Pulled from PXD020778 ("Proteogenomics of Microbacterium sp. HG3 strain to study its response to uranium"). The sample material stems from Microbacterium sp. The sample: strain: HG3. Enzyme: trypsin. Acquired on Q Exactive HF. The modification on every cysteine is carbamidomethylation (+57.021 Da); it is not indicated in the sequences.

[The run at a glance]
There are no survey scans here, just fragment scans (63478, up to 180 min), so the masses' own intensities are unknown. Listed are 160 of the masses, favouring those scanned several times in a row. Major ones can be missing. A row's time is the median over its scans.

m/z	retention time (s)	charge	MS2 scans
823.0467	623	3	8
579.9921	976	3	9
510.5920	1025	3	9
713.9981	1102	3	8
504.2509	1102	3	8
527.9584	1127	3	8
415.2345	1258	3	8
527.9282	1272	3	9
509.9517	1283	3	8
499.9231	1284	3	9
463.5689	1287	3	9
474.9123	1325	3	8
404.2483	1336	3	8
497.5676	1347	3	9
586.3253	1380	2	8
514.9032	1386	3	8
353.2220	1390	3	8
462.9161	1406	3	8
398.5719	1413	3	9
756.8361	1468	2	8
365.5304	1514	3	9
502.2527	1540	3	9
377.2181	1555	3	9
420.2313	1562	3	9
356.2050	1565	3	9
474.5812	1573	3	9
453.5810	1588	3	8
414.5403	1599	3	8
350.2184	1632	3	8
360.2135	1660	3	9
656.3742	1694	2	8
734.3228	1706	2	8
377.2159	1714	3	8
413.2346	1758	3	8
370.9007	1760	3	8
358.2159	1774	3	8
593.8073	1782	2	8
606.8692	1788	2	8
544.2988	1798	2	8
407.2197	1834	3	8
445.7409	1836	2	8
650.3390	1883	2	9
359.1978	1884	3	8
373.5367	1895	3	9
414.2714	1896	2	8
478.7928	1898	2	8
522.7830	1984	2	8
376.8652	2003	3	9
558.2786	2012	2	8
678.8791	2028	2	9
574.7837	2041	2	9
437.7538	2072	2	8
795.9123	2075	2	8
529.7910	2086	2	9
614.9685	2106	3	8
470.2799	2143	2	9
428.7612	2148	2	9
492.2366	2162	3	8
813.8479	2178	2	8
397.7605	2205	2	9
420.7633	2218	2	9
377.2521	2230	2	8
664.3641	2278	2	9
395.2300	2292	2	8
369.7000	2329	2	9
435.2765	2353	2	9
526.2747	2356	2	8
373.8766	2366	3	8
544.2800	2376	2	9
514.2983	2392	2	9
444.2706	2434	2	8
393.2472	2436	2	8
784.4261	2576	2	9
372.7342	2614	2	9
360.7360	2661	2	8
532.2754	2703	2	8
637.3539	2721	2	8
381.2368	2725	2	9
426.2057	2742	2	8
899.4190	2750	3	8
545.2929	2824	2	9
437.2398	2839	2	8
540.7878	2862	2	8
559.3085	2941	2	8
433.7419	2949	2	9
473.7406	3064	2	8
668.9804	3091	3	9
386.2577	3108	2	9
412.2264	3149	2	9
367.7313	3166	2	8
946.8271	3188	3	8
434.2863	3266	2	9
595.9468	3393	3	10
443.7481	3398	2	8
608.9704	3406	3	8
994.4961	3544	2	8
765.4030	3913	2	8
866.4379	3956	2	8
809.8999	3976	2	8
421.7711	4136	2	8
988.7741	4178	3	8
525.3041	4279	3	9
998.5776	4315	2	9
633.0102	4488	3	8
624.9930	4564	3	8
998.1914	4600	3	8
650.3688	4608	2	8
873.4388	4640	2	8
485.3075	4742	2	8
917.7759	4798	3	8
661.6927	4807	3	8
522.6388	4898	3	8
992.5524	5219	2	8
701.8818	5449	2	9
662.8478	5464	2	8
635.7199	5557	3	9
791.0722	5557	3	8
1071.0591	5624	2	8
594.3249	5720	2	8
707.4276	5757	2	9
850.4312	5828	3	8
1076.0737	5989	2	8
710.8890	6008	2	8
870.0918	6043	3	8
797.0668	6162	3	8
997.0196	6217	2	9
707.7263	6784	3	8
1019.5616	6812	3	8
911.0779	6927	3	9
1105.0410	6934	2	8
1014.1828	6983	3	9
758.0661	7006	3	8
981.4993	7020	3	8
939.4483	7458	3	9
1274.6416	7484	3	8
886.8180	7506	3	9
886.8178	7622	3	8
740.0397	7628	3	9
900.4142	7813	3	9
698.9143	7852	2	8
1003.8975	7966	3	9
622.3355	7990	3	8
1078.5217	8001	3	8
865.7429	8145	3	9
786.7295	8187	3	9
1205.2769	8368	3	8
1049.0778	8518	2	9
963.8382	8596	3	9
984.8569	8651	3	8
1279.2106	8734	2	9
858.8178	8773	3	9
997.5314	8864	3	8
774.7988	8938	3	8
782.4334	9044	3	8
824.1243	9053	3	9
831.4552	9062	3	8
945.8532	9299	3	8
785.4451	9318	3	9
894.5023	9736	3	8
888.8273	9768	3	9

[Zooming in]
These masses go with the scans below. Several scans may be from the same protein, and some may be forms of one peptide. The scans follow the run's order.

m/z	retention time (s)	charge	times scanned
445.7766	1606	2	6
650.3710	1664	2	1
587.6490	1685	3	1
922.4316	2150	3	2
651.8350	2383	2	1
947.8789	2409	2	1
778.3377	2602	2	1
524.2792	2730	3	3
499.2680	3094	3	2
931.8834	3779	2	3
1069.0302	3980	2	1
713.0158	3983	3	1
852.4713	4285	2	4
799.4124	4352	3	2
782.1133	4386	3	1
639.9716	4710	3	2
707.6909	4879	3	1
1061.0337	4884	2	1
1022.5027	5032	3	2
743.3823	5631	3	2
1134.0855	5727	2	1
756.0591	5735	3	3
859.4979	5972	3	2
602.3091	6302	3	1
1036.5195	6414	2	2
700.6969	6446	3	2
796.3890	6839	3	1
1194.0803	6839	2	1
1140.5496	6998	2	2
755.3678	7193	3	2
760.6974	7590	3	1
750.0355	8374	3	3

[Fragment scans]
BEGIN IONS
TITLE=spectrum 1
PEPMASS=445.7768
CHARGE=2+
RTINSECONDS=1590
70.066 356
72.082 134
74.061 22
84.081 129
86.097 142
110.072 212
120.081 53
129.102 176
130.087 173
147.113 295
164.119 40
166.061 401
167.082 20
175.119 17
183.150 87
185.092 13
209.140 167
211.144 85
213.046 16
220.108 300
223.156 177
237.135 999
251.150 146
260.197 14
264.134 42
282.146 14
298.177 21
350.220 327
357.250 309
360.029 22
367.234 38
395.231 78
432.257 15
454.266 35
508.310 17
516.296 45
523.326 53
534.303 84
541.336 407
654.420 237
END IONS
Annotated peaks:
- 147.113: y1
- 260.197: y2
- 357.250: y3
- 541.336: y5
- 654.420: y6
- 237.135: b2
- 350.220: b3
- 534.303: b5
- 129.102: y1-H2O
- 130.087: y1-NH3
- 523.326: y5-H2O
- 516.296: b5-H2O
- 209.140: a2
- 167.082: int PS-H2O
- 183.150: int IP-CO
- 185.092: int PS
- 211.144: int IP
- 223.156: int HI-CO
- 251.150: int HI
- 264.134: int PSP-H2O
- 282.146: int PSP
- 298.177: int IPS
- 395.231: int IPSP
- 70.066: immonium P
- 72.082: immonium V
- 84.081: immonium K-NH3
- 86.097: immonium L/I
- 110.072: immonium H
Best hit: VHIPSPIK (prob. 0.99)

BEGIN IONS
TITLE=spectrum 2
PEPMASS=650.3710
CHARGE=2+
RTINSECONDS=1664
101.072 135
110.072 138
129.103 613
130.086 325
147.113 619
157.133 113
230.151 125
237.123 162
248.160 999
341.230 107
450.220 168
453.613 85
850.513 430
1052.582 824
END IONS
Annotated peaks:
- 147.113: y1
- 248.160: y2
- 450.220: y4
- 341.230: b3
- 850.513: b8
- 1052.582: b10
- 129.103: y1-H2O
- 130.086: y1-NH3
- 230.151: y2-H2O
- 157.133: a2
Best hit: ALRPLIADSDTK (prob. 0.90)

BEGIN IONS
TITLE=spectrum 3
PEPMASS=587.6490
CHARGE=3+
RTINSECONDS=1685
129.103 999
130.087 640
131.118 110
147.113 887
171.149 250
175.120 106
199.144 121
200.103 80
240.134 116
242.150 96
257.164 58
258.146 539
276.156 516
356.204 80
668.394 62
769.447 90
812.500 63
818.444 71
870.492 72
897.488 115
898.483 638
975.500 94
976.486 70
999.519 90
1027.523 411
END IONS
Annotated peaks: none
Best hit: unidentified

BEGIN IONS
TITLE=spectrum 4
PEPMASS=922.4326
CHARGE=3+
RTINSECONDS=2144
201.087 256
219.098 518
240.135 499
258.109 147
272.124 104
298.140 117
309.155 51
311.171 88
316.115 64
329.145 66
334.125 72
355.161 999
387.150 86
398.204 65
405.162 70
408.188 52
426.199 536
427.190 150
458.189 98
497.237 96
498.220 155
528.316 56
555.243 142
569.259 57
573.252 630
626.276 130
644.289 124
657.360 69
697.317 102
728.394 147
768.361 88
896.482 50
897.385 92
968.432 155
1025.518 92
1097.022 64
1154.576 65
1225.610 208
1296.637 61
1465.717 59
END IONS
Annotated peaks:
- 219.098: y2
- 334.125: y3
- 405.162: y4
- 573.252: y6
- 644.289: y7
- 201.087: b2
- 528.316: b5
- 657.360: b6
- 728.394: b7
- 896.482: b9
- 1025.518: b10
- 1154.576: b11
- 1225.610: b12
- 1097.022: b23 2+
- 316.115: y3-H2O
- 387.150: y4-H2O
- 458.189: y5-H2O
- 555.243: y6-H2O
- 626.276: y7-H2O
- 311.171: b3-H2O
- 240.135: int APA
- 258.109: int AAD
- 272.124: int AEA
- 298.140: int EAP
- 329.145: int AAAD
- 355.161: int PAAD
- 426.199: int PAAAD
- 497.237: int PAAADA
- 498.220: int PAEEA
Best hit: AEKKAEAPAEEAPAAADAEAAEAPAADAE (prob. 0.90)

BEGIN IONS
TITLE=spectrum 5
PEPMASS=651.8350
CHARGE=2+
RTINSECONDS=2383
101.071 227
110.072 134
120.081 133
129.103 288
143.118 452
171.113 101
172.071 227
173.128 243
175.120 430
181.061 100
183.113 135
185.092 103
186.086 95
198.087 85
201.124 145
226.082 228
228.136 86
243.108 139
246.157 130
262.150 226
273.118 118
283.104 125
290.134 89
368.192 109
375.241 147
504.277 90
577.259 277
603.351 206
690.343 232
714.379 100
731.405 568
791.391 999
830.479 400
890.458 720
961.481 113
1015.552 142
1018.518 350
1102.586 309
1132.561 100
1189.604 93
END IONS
Annotated peaks:
- 175.120: y1
- 246.157: y2
- 577.259: y5
- 690.343: y6
- 791.391: y7
- 890.458: y8
- 1018.518: y10
- 1132.561: y11
- 171.113: b2
- 143.118: a2
- 172.071: int NG
- 173.128: int VT-CO
- 183.113: int VT-H2O
- 201.124: int VT
- 228.136: int LN
- 243.108: int NGA
Best hit: GLNGAVTLSDEAR (prob. 0.99)

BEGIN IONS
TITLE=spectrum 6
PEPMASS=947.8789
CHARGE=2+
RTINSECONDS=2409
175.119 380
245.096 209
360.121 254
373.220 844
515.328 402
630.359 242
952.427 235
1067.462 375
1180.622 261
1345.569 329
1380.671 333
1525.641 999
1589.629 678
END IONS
Annotated peaks:
- 175.119: y1
- 373.220: y3
- 952.427: y8
- 1067.462: y9
- 1345.569: y11
- 1589.629: y13
- 1525.641: y13-CH4SO
- 245.096: int M(+15.99)P
- 360.121: int PM(+15.99)D
Best hit: ASM(+15.99)PM(+15.99)DYDDTESFPTR (prob. 0.90)

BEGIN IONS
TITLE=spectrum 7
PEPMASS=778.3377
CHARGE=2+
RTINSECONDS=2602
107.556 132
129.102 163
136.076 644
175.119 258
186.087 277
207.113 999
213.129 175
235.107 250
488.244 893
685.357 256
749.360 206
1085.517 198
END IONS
Annotated peaks:
- 175.119: y1
- 488.244: y4
- 749.360: y6
- 235.107: b2
- 207.113: a2
- 136.076: immonium Y
Best hit: AYENDDVNFPTDR (prob. 0.90)

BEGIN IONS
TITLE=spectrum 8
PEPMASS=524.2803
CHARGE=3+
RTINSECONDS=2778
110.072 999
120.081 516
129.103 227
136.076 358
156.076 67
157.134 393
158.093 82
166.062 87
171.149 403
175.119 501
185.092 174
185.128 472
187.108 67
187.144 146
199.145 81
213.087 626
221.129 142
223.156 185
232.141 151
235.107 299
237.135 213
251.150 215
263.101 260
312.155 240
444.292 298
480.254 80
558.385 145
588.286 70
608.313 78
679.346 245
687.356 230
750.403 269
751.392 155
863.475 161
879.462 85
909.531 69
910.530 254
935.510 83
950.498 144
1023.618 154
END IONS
Annotated peaks:
- 175.119: y1
- 879.462: y7
- 950.498: y8
- 199.145: b2
- 158.093: y1-NH3
- 171.149: a2
- 110.072: immonium H
- 120.081: immonium F
Best hit: VVAVDHAETVEVFR (prob. 0.90)

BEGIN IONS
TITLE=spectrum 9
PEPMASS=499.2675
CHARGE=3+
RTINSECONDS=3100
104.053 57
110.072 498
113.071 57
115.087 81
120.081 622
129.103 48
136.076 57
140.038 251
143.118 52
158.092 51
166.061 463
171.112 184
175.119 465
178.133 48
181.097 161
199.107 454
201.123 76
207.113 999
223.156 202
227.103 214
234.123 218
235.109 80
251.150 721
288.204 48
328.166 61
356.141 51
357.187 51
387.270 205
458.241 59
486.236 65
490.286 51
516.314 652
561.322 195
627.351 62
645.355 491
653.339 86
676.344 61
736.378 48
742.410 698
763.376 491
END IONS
Annotated peaks:
- 175.119: y1
- 288.204: y2
- 387.270: y3
- 516.314: y4
- 645.355: y5
- 742.410: y6
- 251.150: b2
- 653.339: b6
- 158.092: y1-NH3
- 627.351: y5-H2O
- 736.378: b7-H2O
- 223.156: a2
- 171.112: int PT-CO
- 181.097: int PT-H2O
- 199.107: int PT
- 227.103: int PE
- 110.072: immonium H
- 120.081: immonium F
Best hit: IHPTFGTPEEVLR (prob. 0.99)

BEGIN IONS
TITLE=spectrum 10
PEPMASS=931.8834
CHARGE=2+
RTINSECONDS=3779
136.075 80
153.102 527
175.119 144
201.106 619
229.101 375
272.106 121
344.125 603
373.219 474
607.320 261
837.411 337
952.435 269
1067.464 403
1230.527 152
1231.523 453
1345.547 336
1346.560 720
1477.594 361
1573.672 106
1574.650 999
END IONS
Compared with scan 6, this peptide measures about 31.99 Da lighter. Recurring here: that scan's y1, y3, y8, y9 and y11.
Annotated peaks:
- 175.119: y1
- 373.219: y3
- 607.320: y5
- 837.411: y7
- 952.435: y8
- 1067.464: y9
- 1230.527: y10
- 1345.547: y11
- 272.106: b3-H2O
- 344.125: int PMD
- 136.075: immonium Y
Best hit: ASMPMDYDDTESFPTR (prob. 0.99)

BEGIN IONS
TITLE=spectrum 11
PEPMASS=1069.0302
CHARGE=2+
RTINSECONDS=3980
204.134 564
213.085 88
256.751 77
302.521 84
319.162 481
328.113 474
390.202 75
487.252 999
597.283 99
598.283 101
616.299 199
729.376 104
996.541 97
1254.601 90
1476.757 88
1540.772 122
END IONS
Annotated peaks:
- 204.134: y2
- 319.162: y3
- 390.202: y4
- 487.252: y5
- 616.299: y6
- 729.376: y7
- 996.541: y10
- 1540.772: y15
- 597.283: b6
- 598.283: y6-H2O
- 1254.601: y12-NH3
- 213.085: int PD
- 328.113: int PDD
Best hit: VGLPDDPATQM(+15.99)GPIIEPADGK (prob. 0.90)

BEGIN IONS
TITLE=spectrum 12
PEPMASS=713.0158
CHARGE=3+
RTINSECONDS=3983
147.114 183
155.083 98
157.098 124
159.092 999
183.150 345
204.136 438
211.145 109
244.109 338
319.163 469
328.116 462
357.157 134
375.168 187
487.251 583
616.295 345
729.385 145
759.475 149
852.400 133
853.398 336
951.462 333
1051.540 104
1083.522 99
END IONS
The same neutral mass as scan 11, in a different charge state and at about the same time. Shared peaks include scan 11's y2, y3, y5, y6 and y7.
Annotated peaks:
- 147.114: y1
- 204.136: y2
- 319.163: y3
- 487.251: y5
- 616.295: y6
- 729.385: y7
- 157.098: b2
- 328.116: int PDD
Best hit: VGLPDDPATQM(+15.99)GPIIEPADGK (prob. 0.90)

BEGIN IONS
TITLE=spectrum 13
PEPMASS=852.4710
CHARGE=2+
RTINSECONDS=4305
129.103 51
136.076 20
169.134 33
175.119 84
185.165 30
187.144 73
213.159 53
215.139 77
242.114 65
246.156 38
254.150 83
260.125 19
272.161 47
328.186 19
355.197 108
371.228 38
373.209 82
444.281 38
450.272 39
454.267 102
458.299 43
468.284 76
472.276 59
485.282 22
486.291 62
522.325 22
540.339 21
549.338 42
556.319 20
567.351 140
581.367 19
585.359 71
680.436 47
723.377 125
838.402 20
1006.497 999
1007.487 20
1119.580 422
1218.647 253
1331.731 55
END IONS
Annotated peaks:
- 175.119: y1
- 246.156: y2
- 723.377: y7
- 838.402: y8
- 1006.497: y10
- 1119.580: y11
- 1218.647: y12
- 1331.731: y13
- 215.139: b2
- 272.161: b3
- 373.209: b4
- 486.291: b5
- 585.359: b6
- 254.150: b3-H2O
- 355.197: b4-H2O
- 468.284: b5-H2O
- 567.351: b6-H2O
- 680.436: b7-H2O
- 187.144: a2
- 458.299: a5
- 185.165: int LV-CO
- 213.159: int LV
- 242.114: int TGT-H2O
- 260.125: int TGT
- 371.228: int GTLV
- 136.076: immonium Y
Best hit: LTGTLVLPADTAYAAAR (prob. 0.99)

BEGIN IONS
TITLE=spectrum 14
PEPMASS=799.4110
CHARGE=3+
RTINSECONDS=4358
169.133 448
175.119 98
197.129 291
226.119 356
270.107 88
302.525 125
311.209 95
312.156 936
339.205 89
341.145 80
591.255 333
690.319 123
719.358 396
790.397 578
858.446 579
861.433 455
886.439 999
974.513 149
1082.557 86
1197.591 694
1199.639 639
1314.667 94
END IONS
Annotated peaks:
- 719.358: y7
- 790.397: y8
- 861.433: y9
- 974.513: y10
- 1199.639: y13
- 1314.667: y14
- 591.255: b5
- 690.319: b6
- 886.439: b8
- 1082.557: b10
- 1197.591: b11
- 858.446: a8
- 169.133: int VP-CO
- 197.129: int VP
- 226.119: int PGA
- 270.107: int DPG
- 312.156: int DVP
- 339.205: int PGAL
- 341.145: int DPGA
Best hit: FRDGDVPVPVDPGALAAGESEAVK (prob. 0.90)

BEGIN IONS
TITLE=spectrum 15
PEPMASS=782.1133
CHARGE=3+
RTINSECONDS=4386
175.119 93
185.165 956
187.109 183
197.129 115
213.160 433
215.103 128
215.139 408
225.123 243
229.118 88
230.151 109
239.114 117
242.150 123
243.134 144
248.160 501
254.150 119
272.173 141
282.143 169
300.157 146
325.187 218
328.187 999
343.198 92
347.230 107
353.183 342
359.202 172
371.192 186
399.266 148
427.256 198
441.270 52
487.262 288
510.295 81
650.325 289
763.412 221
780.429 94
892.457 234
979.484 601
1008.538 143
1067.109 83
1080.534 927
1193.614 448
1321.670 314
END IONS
Annotated peaks:
- 248.160: y2
- 347.230: y3
- 510.295: y4
- 780.429: y7
- 1008.538: y9
- 213.160: b2
- 328.187: b3
- 427.256: b4
- 230.151: y2-H2O
- 185.165: a2
- 441.270: int LDVL
Best hit: VLDVLADKNRVIVEGVNYVTK (prob. 0.90)
Looks chimeric with: ELGALTSELYGASPR, 2+, precursor 782.41. Ions: y1 175.119, b2 243.134, y2 272.173, b3 300.157, y3 359.202, b4 371.192, y5 487.262, y6 650.325, y7 763.412, y8 892.457, y9 979.484, y10 1080.534, y11 1193.614, y13 1321.670

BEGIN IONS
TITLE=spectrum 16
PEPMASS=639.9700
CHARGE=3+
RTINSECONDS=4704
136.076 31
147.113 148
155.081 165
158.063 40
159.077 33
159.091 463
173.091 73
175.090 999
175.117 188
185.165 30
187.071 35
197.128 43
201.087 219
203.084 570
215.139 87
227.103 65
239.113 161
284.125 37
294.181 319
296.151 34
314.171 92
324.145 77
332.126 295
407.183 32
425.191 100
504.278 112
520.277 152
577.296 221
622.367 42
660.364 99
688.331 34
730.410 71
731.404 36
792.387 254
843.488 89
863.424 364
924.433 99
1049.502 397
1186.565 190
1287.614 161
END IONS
Annotated peaks:
- 147.113: y1
- 294.181: y2
- 520.277: y4
- 577.296: y5
- 792.387: y7
- 863.424: y8
- 1049.502: y9
- 1186.565: y10
- 1287.614: y11
- 203.084: b2
- 332.126: b3
- 688.331: y6-NH3
- 175.090: a2
- 155.081: int GP
- 159.077: int AS
- 173.091: int AE-CO
- 201.087: int AE
- 227.103: int PE
- 239.113: int TH
- 284.125: int GPE
- 296.151: int HW-CO
- 314.171: int AEL
- 324.145: int HW
- 407.183: int WTH-H2O
- 425.191: int WTH
- 159.091: immonium W
Best hit: MAELWTHWASQGPEFK (prob. 0.99)

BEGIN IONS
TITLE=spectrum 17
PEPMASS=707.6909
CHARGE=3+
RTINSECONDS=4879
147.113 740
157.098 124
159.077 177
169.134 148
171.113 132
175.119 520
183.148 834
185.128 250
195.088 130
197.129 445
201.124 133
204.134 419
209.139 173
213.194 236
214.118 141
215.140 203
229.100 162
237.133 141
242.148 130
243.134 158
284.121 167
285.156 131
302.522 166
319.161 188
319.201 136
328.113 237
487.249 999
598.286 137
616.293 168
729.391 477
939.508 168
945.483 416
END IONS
Compared with scan 12, the neutral mass is about 15.97 Da lighter. The peaks in common include that scan's b2, y1, y2, y3, y5 and y6.
Annotated peaks:
- 147.113: y1
- 204.134: y2
- 319.161: y3
- 487.249: y5
- 616.293: y6
- 939.508: y9
- 157.098: b2
- 598.286: y6-H2O
- 328.113: int PDD
Best hit: VGLPDDPATQMGPIIEPADGK (prob. 0.90)

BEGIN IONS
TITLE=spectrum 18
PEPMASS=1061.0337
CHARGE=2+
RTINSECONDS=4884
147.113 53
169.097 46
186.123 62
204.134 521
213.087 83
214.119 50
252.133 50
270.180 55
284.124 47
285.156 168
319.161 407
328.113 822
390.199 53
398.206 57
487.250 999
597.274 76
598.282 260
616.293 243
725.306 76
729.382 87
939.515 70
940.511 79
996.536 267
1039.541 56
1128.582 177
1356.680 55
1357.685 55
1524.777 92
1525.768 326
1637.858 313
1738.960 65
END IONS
The same neutral mass as scan 17, in a different charge state and at about the same time. Recurring here: scan 17's y1, y2, y3, y5, y6 and y9.
Annotated peaks:
- 147.113: y1
- 204.134: y2
- 319.161: y3
- 390.199: y4
- 487.250: y5
- 616.293: y6
- 729.382: y7
- 939.515: y9
- 996.536: y10
- 1356.680: y13
- 1524.777: y15
- 270.180: b3
- 186.123: y2-H2O
- 598.282: y6-H2O
- 169.097: int PA
- 213.087: int PD
- 284.124: int DPA
- 328.113: int PDD
- 398.206: int PATQ
- 940.511: y9 M+1
- 1357.685: y13 M+1
Best hit: VGLPDDPATQMGPIIEPADGK (prob. 0.99)

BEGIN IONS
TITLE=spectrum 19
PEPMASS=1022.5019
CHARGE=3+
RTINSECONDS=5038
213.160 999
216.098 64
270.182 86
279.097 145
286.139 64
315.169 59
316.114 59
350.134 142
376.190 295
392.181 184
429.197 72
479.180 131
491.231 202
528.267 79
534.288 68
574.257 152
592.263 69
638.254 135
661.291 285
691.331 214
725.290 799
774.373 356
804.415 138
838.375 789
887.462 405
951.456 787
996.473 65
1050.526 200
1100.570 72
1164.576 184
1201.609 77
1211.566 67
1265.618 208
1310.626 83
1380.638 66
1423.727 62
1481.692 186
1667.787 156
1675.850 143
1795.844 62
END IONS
Annotated peaks: none
Best hit: no confident match

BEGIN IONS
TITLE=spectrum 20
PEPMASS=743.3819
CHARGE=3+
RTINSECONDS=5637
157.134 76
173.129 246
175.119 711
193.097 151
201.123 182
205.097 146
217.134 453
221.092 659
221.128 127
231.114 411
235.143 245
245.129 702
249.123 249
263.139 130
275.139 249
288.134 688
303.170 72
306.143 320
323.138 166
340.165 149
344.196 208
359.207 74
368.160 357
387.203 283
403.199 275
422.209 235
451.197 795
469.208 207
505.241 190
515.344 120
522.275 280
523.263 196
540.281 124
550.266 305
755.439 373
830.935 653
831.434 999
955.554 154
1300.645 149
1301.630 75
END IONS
Annotated peaks:
- 175.119: y1
- 515.344: y4
- 830.935: y15 2+
- 221.092: b2
- 368.160: b3
- 469.208: b4
- 1300.645: y12-NH3
- 451.197: b4-H2O
- 550.266: b5-H2O
- 193.097: a2
- 340.165: a3
- 288.134: int GFT-H2O
- 306.143: int GFT
- 344.196: int VPF
- 831.434: y15 2+ M+1
Best hit: YGFTVPFVCGATNLGEALRR (prob. 0.90)

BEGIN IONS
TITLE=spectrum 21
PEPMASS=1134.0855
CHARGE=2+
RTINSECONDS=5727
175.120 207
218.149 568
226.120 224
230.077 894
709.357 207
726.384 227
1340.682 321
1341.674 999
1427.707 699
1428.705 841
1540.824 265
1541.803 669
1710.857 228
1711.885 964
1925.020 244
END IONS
Annotated peaks:
- 218.149: y2
- 1340.682: y11
- 1427.707: y12
- 230.077: b2
- 726.384: b8
- 709.357: b8-NH3
- 1428.705: y12 M+1
Best hit: DNIGGVGLLSPELTKEFYDAK with an M+1 precursor (prob. 0.90)

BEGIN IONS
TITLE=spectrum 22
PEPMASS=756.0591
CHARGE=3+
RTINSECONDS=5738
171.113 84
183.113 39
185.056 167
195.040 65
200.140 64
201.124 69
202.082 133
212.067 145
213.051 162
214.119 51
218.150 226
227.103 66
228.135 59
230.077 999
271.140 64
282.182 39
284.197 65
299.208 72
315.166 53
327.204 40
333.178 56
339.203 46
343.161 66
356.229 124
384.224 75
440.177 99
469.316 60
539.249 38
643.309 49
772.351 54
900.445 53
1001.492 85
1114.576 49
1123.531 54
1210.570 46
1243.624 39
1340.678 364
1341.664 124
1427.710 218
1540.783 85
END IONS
Annotated peaks:
- 218.150: y2
- 333.178: y3
- 643.309: y5
- 772.351: y6
- 900.445: y7
- 1001.492: y8
- 1114.576: y9
- 1243.624: y10
- 1340.678: y11
- 1427.710: y12
- 1540.783: y13
- 230.077: b2
- 343.161: b3
- 200.140: y2-H2O
- 201.124: y2-NH3
- 212.067: b2-H2O
- 213.051: b2-NH3
- 440.177: b5-NH3
- 539.249: b6-NH3
- 202.082: a2
- 315.166: a3
- 171.113: int IG
- 214.119: int GGV
- 227.103: int PE
- 228.135: int NI
- 271.140: int GGVG
- 284.197: int GLL
- 327.204: int IGGV
Best hit: DNIGGVGLLSPELTKEFYDAK (prob. 0.99)

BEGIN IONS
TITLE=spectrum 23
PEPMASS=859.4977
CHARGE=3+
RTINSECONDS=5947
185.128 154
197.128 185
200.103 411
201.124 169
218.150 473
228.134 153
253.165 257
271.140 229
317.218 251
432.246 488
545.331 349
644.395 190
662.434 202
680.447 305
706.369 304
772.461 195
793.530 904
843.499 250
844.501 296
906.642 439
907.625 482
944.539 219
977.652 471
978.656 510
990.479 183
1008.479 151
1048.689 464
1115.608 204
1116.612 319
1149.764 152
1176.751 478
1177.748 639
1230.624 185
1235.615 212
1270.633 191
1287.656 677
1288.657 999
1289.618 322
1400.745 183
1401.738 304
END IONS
Annotated peaks:
- 218.150: y2
- 317.218: y3
- 432.246: y4
- 545.331: y5
- 644.395: y6
- 772.461: y7
- 843.499: y8
- 944.539: y9
- 1115.608: y11
- 1230.624: y12
- 1287.656: y13
- 1400.745: y14
- 680.447: b6
- 793.530: b7
- 977.652: b9
- 1048.689: b10
- 1176.751: b11
- 201.124: y2-NH3
- 1270.633: y13-NH3
- 253.165: b2-NH3
- 662.434: b6-H2O
- 185.128: int LA
- 197.128: int PV
- 200.103: int AQ
- 228.134: int QV
- 271.140: int AAQ
- 978.656: b9 M+1
- 1177.748: b11 M+1
- 1288.657: y13 M+1
- 1401.738: y14 M+1
Best hit: IRPVLTLLAAQLGDGNTAQVIDVAK (prob. 0.99)

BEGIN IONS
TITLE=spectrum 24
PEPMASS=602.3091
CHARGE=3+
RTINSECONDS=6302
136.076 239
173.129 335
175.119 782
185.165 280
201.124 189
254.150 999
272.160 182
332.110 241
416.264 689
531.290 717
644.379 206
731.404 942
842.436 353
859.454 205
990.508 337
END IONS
Annotated peaks:
- 175.119: y1
- 416.264: y3
- 531.290: y4
- 644.379: y5
- 731.404: y6
- 859.454: y7
- 990.508: y8
- 272.160: b3
- 842.436: y7-NH3
- 254.150: b3-H2O
- 173.129: int SL-CO
- 201.124: int SL
- 332.110: int SDE
Best hit: ASLVSDEIMQSIDQLR (prob. 0.98)

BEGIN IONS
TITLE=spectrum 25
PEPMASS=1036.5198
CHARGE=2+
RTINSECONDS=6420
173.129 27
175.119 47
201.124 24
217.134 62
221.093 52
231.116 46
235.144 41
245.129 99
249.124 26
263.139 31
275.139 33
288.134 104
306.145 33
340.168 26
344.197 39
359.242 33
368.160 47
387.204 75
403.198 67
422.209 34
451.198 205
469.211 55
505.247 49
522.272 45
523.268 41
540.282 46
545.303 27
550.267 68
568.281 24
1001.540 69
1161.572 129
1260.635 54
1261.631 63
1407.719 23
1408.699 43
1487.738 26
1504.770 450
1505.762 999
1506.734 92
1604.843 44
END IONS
Relative to scan 20, the neutral mass is about 156.10 Da lighter. Shared peaks include that scan's b2, b3, b4 and y1. Moved by the same mass: that scan's y4 to 359.242 (y3 here).
Annotated peaks:
- 175.119: y1
- 359.242: y3
- 545.303: y5
- 1001.540: y10
- 1161.572: y11
- 1260.635: y12
- 1407.719: y13
- 1504.770: y14
- 221.093: b2
- 368.160: b3
- 469.211: b4
- 568.281: b5
- 1487.738: y14-NH3
- 451.198: b4-H2O
- 550.267: b5-H2O
- 340.168: a3
- 540.282: a5
- 288.134: int GFT-H2O
- 306.145: int GFT
- 344.197: int VPF
- 1261.631: y12 M+1
Best hit: YGFTVPFVCGATNLGEALR (prob. 0.99)

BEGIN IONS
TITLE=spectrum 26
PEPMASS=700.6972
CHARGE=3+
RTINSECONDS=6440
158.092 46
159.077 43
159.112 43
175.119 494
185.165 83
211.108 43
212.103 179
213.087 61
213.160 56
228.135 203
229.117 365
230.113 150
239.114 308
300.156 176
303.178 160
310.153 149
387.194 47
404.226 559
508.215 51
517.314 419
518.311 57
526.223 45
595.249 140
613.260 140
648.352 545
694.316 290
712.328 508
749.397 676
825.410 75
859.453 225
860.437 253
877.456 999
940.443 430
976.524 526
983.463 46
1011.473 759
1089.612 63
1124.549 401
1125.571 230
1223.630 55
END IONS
Annotated peaks:
- 175.119: y1
- 303.178: y2
- 404.226: y3
- 517.314: y4
- 648.352: y5
- 749.397: y6
- 877.456: y7
- 976.524: y8
- 1089.612: y9
- 239.114: b2
- 310.153: b3
- 526.223: b5
- 613.260: b6
- 712.328: b7
- 825.410: b8
- 940.443: b9
- 1011.473: b10
- 1124.549: b11
- 1223.630: b12
- 158.092: y1-NH3
- 387.194: y3-NH3
- 859.453: y7-H2O
- 860.437: y7-NH3
- 508.215: b5-H2O
- 595.249: b6-H2O
- 694.316: b7-H2O
- 159.077: int AS
- 185.165: int VL-CO
- 212.103: int QT-H2O
- 213.160: int VL
- 228.135: int VQ
- 229.117: int LD
- 230.113: int QT
- 300.156: int LDA
Best hit: THASESVLDALVQTMITQR (prob. 0.99)

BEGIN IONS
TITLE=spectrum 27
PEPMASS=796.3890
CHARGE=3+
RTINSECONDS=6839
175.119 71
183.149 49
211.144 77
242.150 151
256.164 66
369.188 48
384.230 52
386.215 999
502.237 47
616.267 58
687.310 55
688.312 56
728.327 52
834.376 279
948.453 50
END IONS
Annotated peaks:
- 175.119: y1
- 386.215: y4
- 616.267: y6
- 687.310: y7
- 834.376: y8
- 256.164: b3
- 384.230: b4
- 369.188: y4-NH3
- 242.150: int LQ
- 728.327: int PEWLSD
Best hit: AALQPEWLSDSELLFADDPGGR (prob. 0.90)

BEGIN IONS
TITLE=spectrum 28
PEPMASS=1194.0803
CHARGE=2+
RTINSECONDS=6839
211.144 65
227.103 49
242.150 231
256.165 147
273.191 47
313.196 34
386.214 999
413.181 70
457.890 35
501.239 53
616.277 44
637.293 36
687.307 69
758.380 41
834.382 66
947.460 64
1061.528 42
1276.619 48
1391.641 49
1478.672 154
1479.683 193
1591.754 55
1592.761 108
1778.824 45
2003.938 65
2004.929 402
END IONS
The same neutral mass as scan 27, at another charge and at about the same time. Recurring here: that scan's b3, y4, y6, y7 and y8.
Annotated peaks:
- 386.214: y4
- 501.239: y5
- 616.277: y6
- 687.307: y7
- 834.382: y8
- 947.460: y9
- 1276.619: y12
- 1391.641: y13
- 1478.672: y14
- 1591.754: y15
- 2003.938: y18
- 256.165: b3
- 227.103: int PE
- 242.150: int LQ
- 413.181: int PEW
- 1479.683: y14 M+1
Best hit: AALQPEWLSDSELLFADDPGGR (prob. 0.99)

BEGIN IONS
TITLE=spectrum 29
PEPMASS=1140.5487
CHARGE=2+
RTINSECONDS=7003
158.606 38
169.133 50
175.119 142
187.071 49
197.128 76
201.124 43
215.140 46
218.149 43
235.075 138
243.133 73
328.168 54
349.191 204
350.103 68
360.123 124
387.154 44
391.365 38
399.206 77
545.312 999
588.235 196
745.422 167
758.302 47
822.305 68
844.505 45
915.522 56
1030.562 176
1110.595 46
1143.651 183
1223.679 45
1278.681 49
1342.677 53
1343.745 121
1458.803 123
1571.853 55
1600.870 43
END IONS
Annotated peaks:
- 218.149: y2
- 349.191: y3
- 545.312: y5
- 745.422: y7
- 844.505: y8
- 915.522: y9
- 1030.562: y10
- 1143.651: y11
- 1343.745: y13
- 1458.803: y14
- 1571.853: y15
- 235.075: b2
- 350.103: b3
- 822.305: b7
- 201.124: y2-NH3
- 758.302: b7-CH4SO
- 169.133: int PV-CO
- 187.071: int DA
- 197.128: int PV
- 328.168: int PVM
- 360.123: int PDM(+15.99)
- 399.206: int PVMA
- 588.235: int PDM(+15.99)ID
Best hit: M(+15.99)SDPDM(+15.99)IDSIIDAVSIPVMAK (prob. 0.99)

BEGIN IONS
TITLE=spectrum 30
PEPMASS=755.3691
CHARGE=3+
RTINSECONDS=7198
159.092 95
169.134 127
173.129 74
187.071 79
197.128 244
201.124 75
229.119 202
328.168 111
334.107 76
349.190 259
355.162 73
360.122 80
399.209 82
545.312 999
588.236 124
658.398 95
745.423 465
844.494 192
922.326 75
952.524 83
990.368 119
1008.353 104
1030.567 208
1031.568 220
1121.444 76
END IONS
Compared with scan 29, this peptide measures about 16.00 Da lighter. Shared peaks include that scan's y3, y5, y7, y8 and y10. Moved by the same mass: that scan's b3 to 334.107.
Annotated peaks:
- 349.190: y3
- 545.312: y5
- 658.398: y6
- 745.423: y7
- 844.494: y8
- 1030.567: y10
- 334.107: b3
- 1008.353: b9
- 1121.444: b10
- 201.124: y2-NH3
- 990.368: b9-H2O
- 169.134: int PV-CO
- 187.071: int DA
- 197.128: int PV
- 229.119: int ID
- 328.168: int PVM
- 360.122: int PDM(+15.99)
- 399.209: int PVMA
- 588.236: int PDM(+15.99)ID
- 1031.568: y10 M+1
Best hit: MSDPDM(+15.99)IDSIIDAVSIPVMAK (prob. 0.80); else M(+15.99)SDPDMIDSIIDAVSIPVMAK (prob. 0.10)

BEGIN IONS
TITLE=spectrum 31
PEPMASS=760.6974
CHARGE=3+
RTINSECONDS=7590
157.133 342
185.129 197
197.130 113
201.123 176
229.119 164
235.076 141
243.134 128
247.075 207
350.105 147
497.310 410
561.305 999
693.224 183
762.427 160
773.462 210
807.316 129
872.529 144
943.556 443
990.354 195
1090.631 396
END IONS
Annotated peaks:
- 561.305: y5
- 235.076: b2
- 350.105: b3
- 693.224: b6
- 201.123: y2-NH3
- 497.310: y5-CH4SO
- 990.354: b9-H2O
Best hit: M(+15.99)SDPDMIDSIIDAVSIPVM(+15.99)AK (prob. 0.55)

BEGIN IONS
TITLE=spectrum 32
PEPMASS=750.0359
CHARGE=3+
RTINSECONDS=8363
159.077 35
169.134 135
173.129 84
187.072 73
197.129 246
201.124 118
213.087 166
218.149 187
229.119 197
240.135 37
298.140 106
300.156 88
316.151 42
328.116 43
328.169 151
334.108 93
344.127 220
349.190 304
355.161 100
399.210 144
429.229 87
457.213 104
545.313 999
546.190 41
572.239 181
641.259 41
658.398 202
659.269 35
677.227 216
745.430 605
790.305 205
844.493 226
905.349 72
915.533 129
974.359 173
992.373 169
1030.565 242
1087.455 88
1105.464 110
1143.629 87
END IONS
Relative to scan 29, the neutral mass is about 32.00 Da lighter. The peaks in common include scan 29's y2, y3, y5, y7, y8, y9, y10 and y11. Moved by the same mass: that scan's b7 to 790.305.
Annotated peaks:
- 218.149: y2
- 349.190: y3
- 545.313: y5
- 658.398: y6
- 745.430: y7
- 844.493: y8
- 915.533: y9
- 1030.565: y10
- 1143.629: y11
- 334.108: b3
- 546.190: b5
- 677.227: b6
- 790.305: b7
- 905.349: b8
- 992.373: b9
- 1105.464: b10
- 201.124: y2-NH3
- 974.359: b9-H2O
- 1087.455: b10-H2O
- 159.077: int DA-CO
- 169.134: int PV-CO
- 187.072: int DA
- 197.129: int PV
- 213.087: int DP
- 229.119: int ID
- 298.140: int IDS-H2O
- 300.156: int IDA
- 316.151: int IDS
- 328.116: int DPD
- 328.169: int PVM
- 344.127: int PDM
- 399.210: int PVMA
- 457.213: int PDMI
- 572.239: int PDMID
- 659.269: int PDMIDS
Best hit: MSDPDMIDSIIDAVSIPVMAK (prob. 0.99)

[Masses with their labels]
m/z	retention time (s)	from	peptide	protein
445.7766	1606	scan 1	VHIPSPIK	-
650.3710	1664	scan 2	ALRPLIADSDTK	-
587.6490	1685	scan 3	unknown	-
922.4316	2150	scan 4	AEKKAEAPAEEAPAAADAEAAEAPAADAE	-
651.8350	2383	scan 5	GLNGAVTLSDEAR	-
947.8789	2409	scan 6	ASM(+15.99)PM(+15.99)DYDDTESFPTR	Uncharacterized protein (A0AAD3X2V0)
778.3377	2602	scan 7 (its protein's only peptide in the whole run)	AYENDDVNFPTDR	HTH cro/C1-type domain-containing protein (A0A4Y4B4X3) (rests on one peptide)
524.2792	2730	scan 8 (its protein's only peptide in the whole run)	VVAVDHAETVEVFR	CoA pyrophosphatase (A0AAD3ZXI4) (rests on one peptide)
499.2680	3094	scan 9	IHPTFGTPEEVLR	-
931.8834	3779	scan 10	ASMPMDYDDTESFPTR	Uncharacterized protein (A0AAD3X2V0)
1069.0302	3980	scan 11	VGLPDDPATQM(+15.99)GPIIEPADGK	-
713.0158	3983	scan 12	VGLPDDPATQM(+15.99)GPIIEPADGK	-
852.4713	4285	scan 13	LTGTLVLPADTAYAAAR	-
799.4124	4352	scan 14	FRDGDVPVPVDPGALAAGESEAVK	-
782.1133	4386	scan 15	VLDVLADKNRVIVEGVNYVTK	-
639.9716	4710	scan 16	MAELWTHWASQGPEFK	-
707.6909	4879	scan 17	VGLPDDPATQMGPIIEPADGK	-
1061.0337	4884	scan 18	VGLPDDPATQMGPIIEPADGK	-
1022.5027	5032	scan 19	unknown	-
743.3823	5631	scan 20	YGFTVPFVCGATNLGEALRR	pdxS
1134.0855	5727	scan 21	DNIGGVGLLSPELTKEFYDAK with an M+1 precursor	-
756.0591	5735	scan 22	DNIGGVGLLSPELTKEFYDAK	-
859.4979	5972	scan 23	IRPVLTLLAAQLGDGNTAQVIDVAK	-
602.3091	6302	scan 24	ASLVSDEIMQSIDQLR	-
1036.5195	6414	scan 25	YGFTVPFVCGATNLGEALR	pdxS
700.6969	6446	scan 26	THASESVLDALVQTMITQR	-
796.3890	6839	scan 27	AALQPEWLSDSELLFADDPGGR	-
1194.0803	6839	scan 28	AALQPEWLSDSELLFADDPGGR	-
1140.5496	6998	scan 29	M(+15.99)SDPDM(+15.99)IDSIIDAVSIPVMAK	pdxS
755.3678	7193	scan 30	MSDPDM(+15.99)IDSIIDAVSIPVMAK (site uncertain)	pdxS
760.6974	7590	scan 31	M(+15.99)SDPDMIDSIIDAVSIPVM(+15.99)AK (uncertain)	pdxS, if the peptide is right
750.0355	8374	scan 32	MSDPDMIDSIIDAVSIPVMAK	pdxS

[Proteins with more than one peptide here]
- Scans 20, 25, 29, 30 and 32: 3 peptides of Pyridoxal 5'-phosphate synthase subunit PdxS (pdxS, A0AAD3X558, Microbacterium maritypicum). These scans cover residues 64-84 and 122-141 of its 297 residues. Scan 31 may belong here too.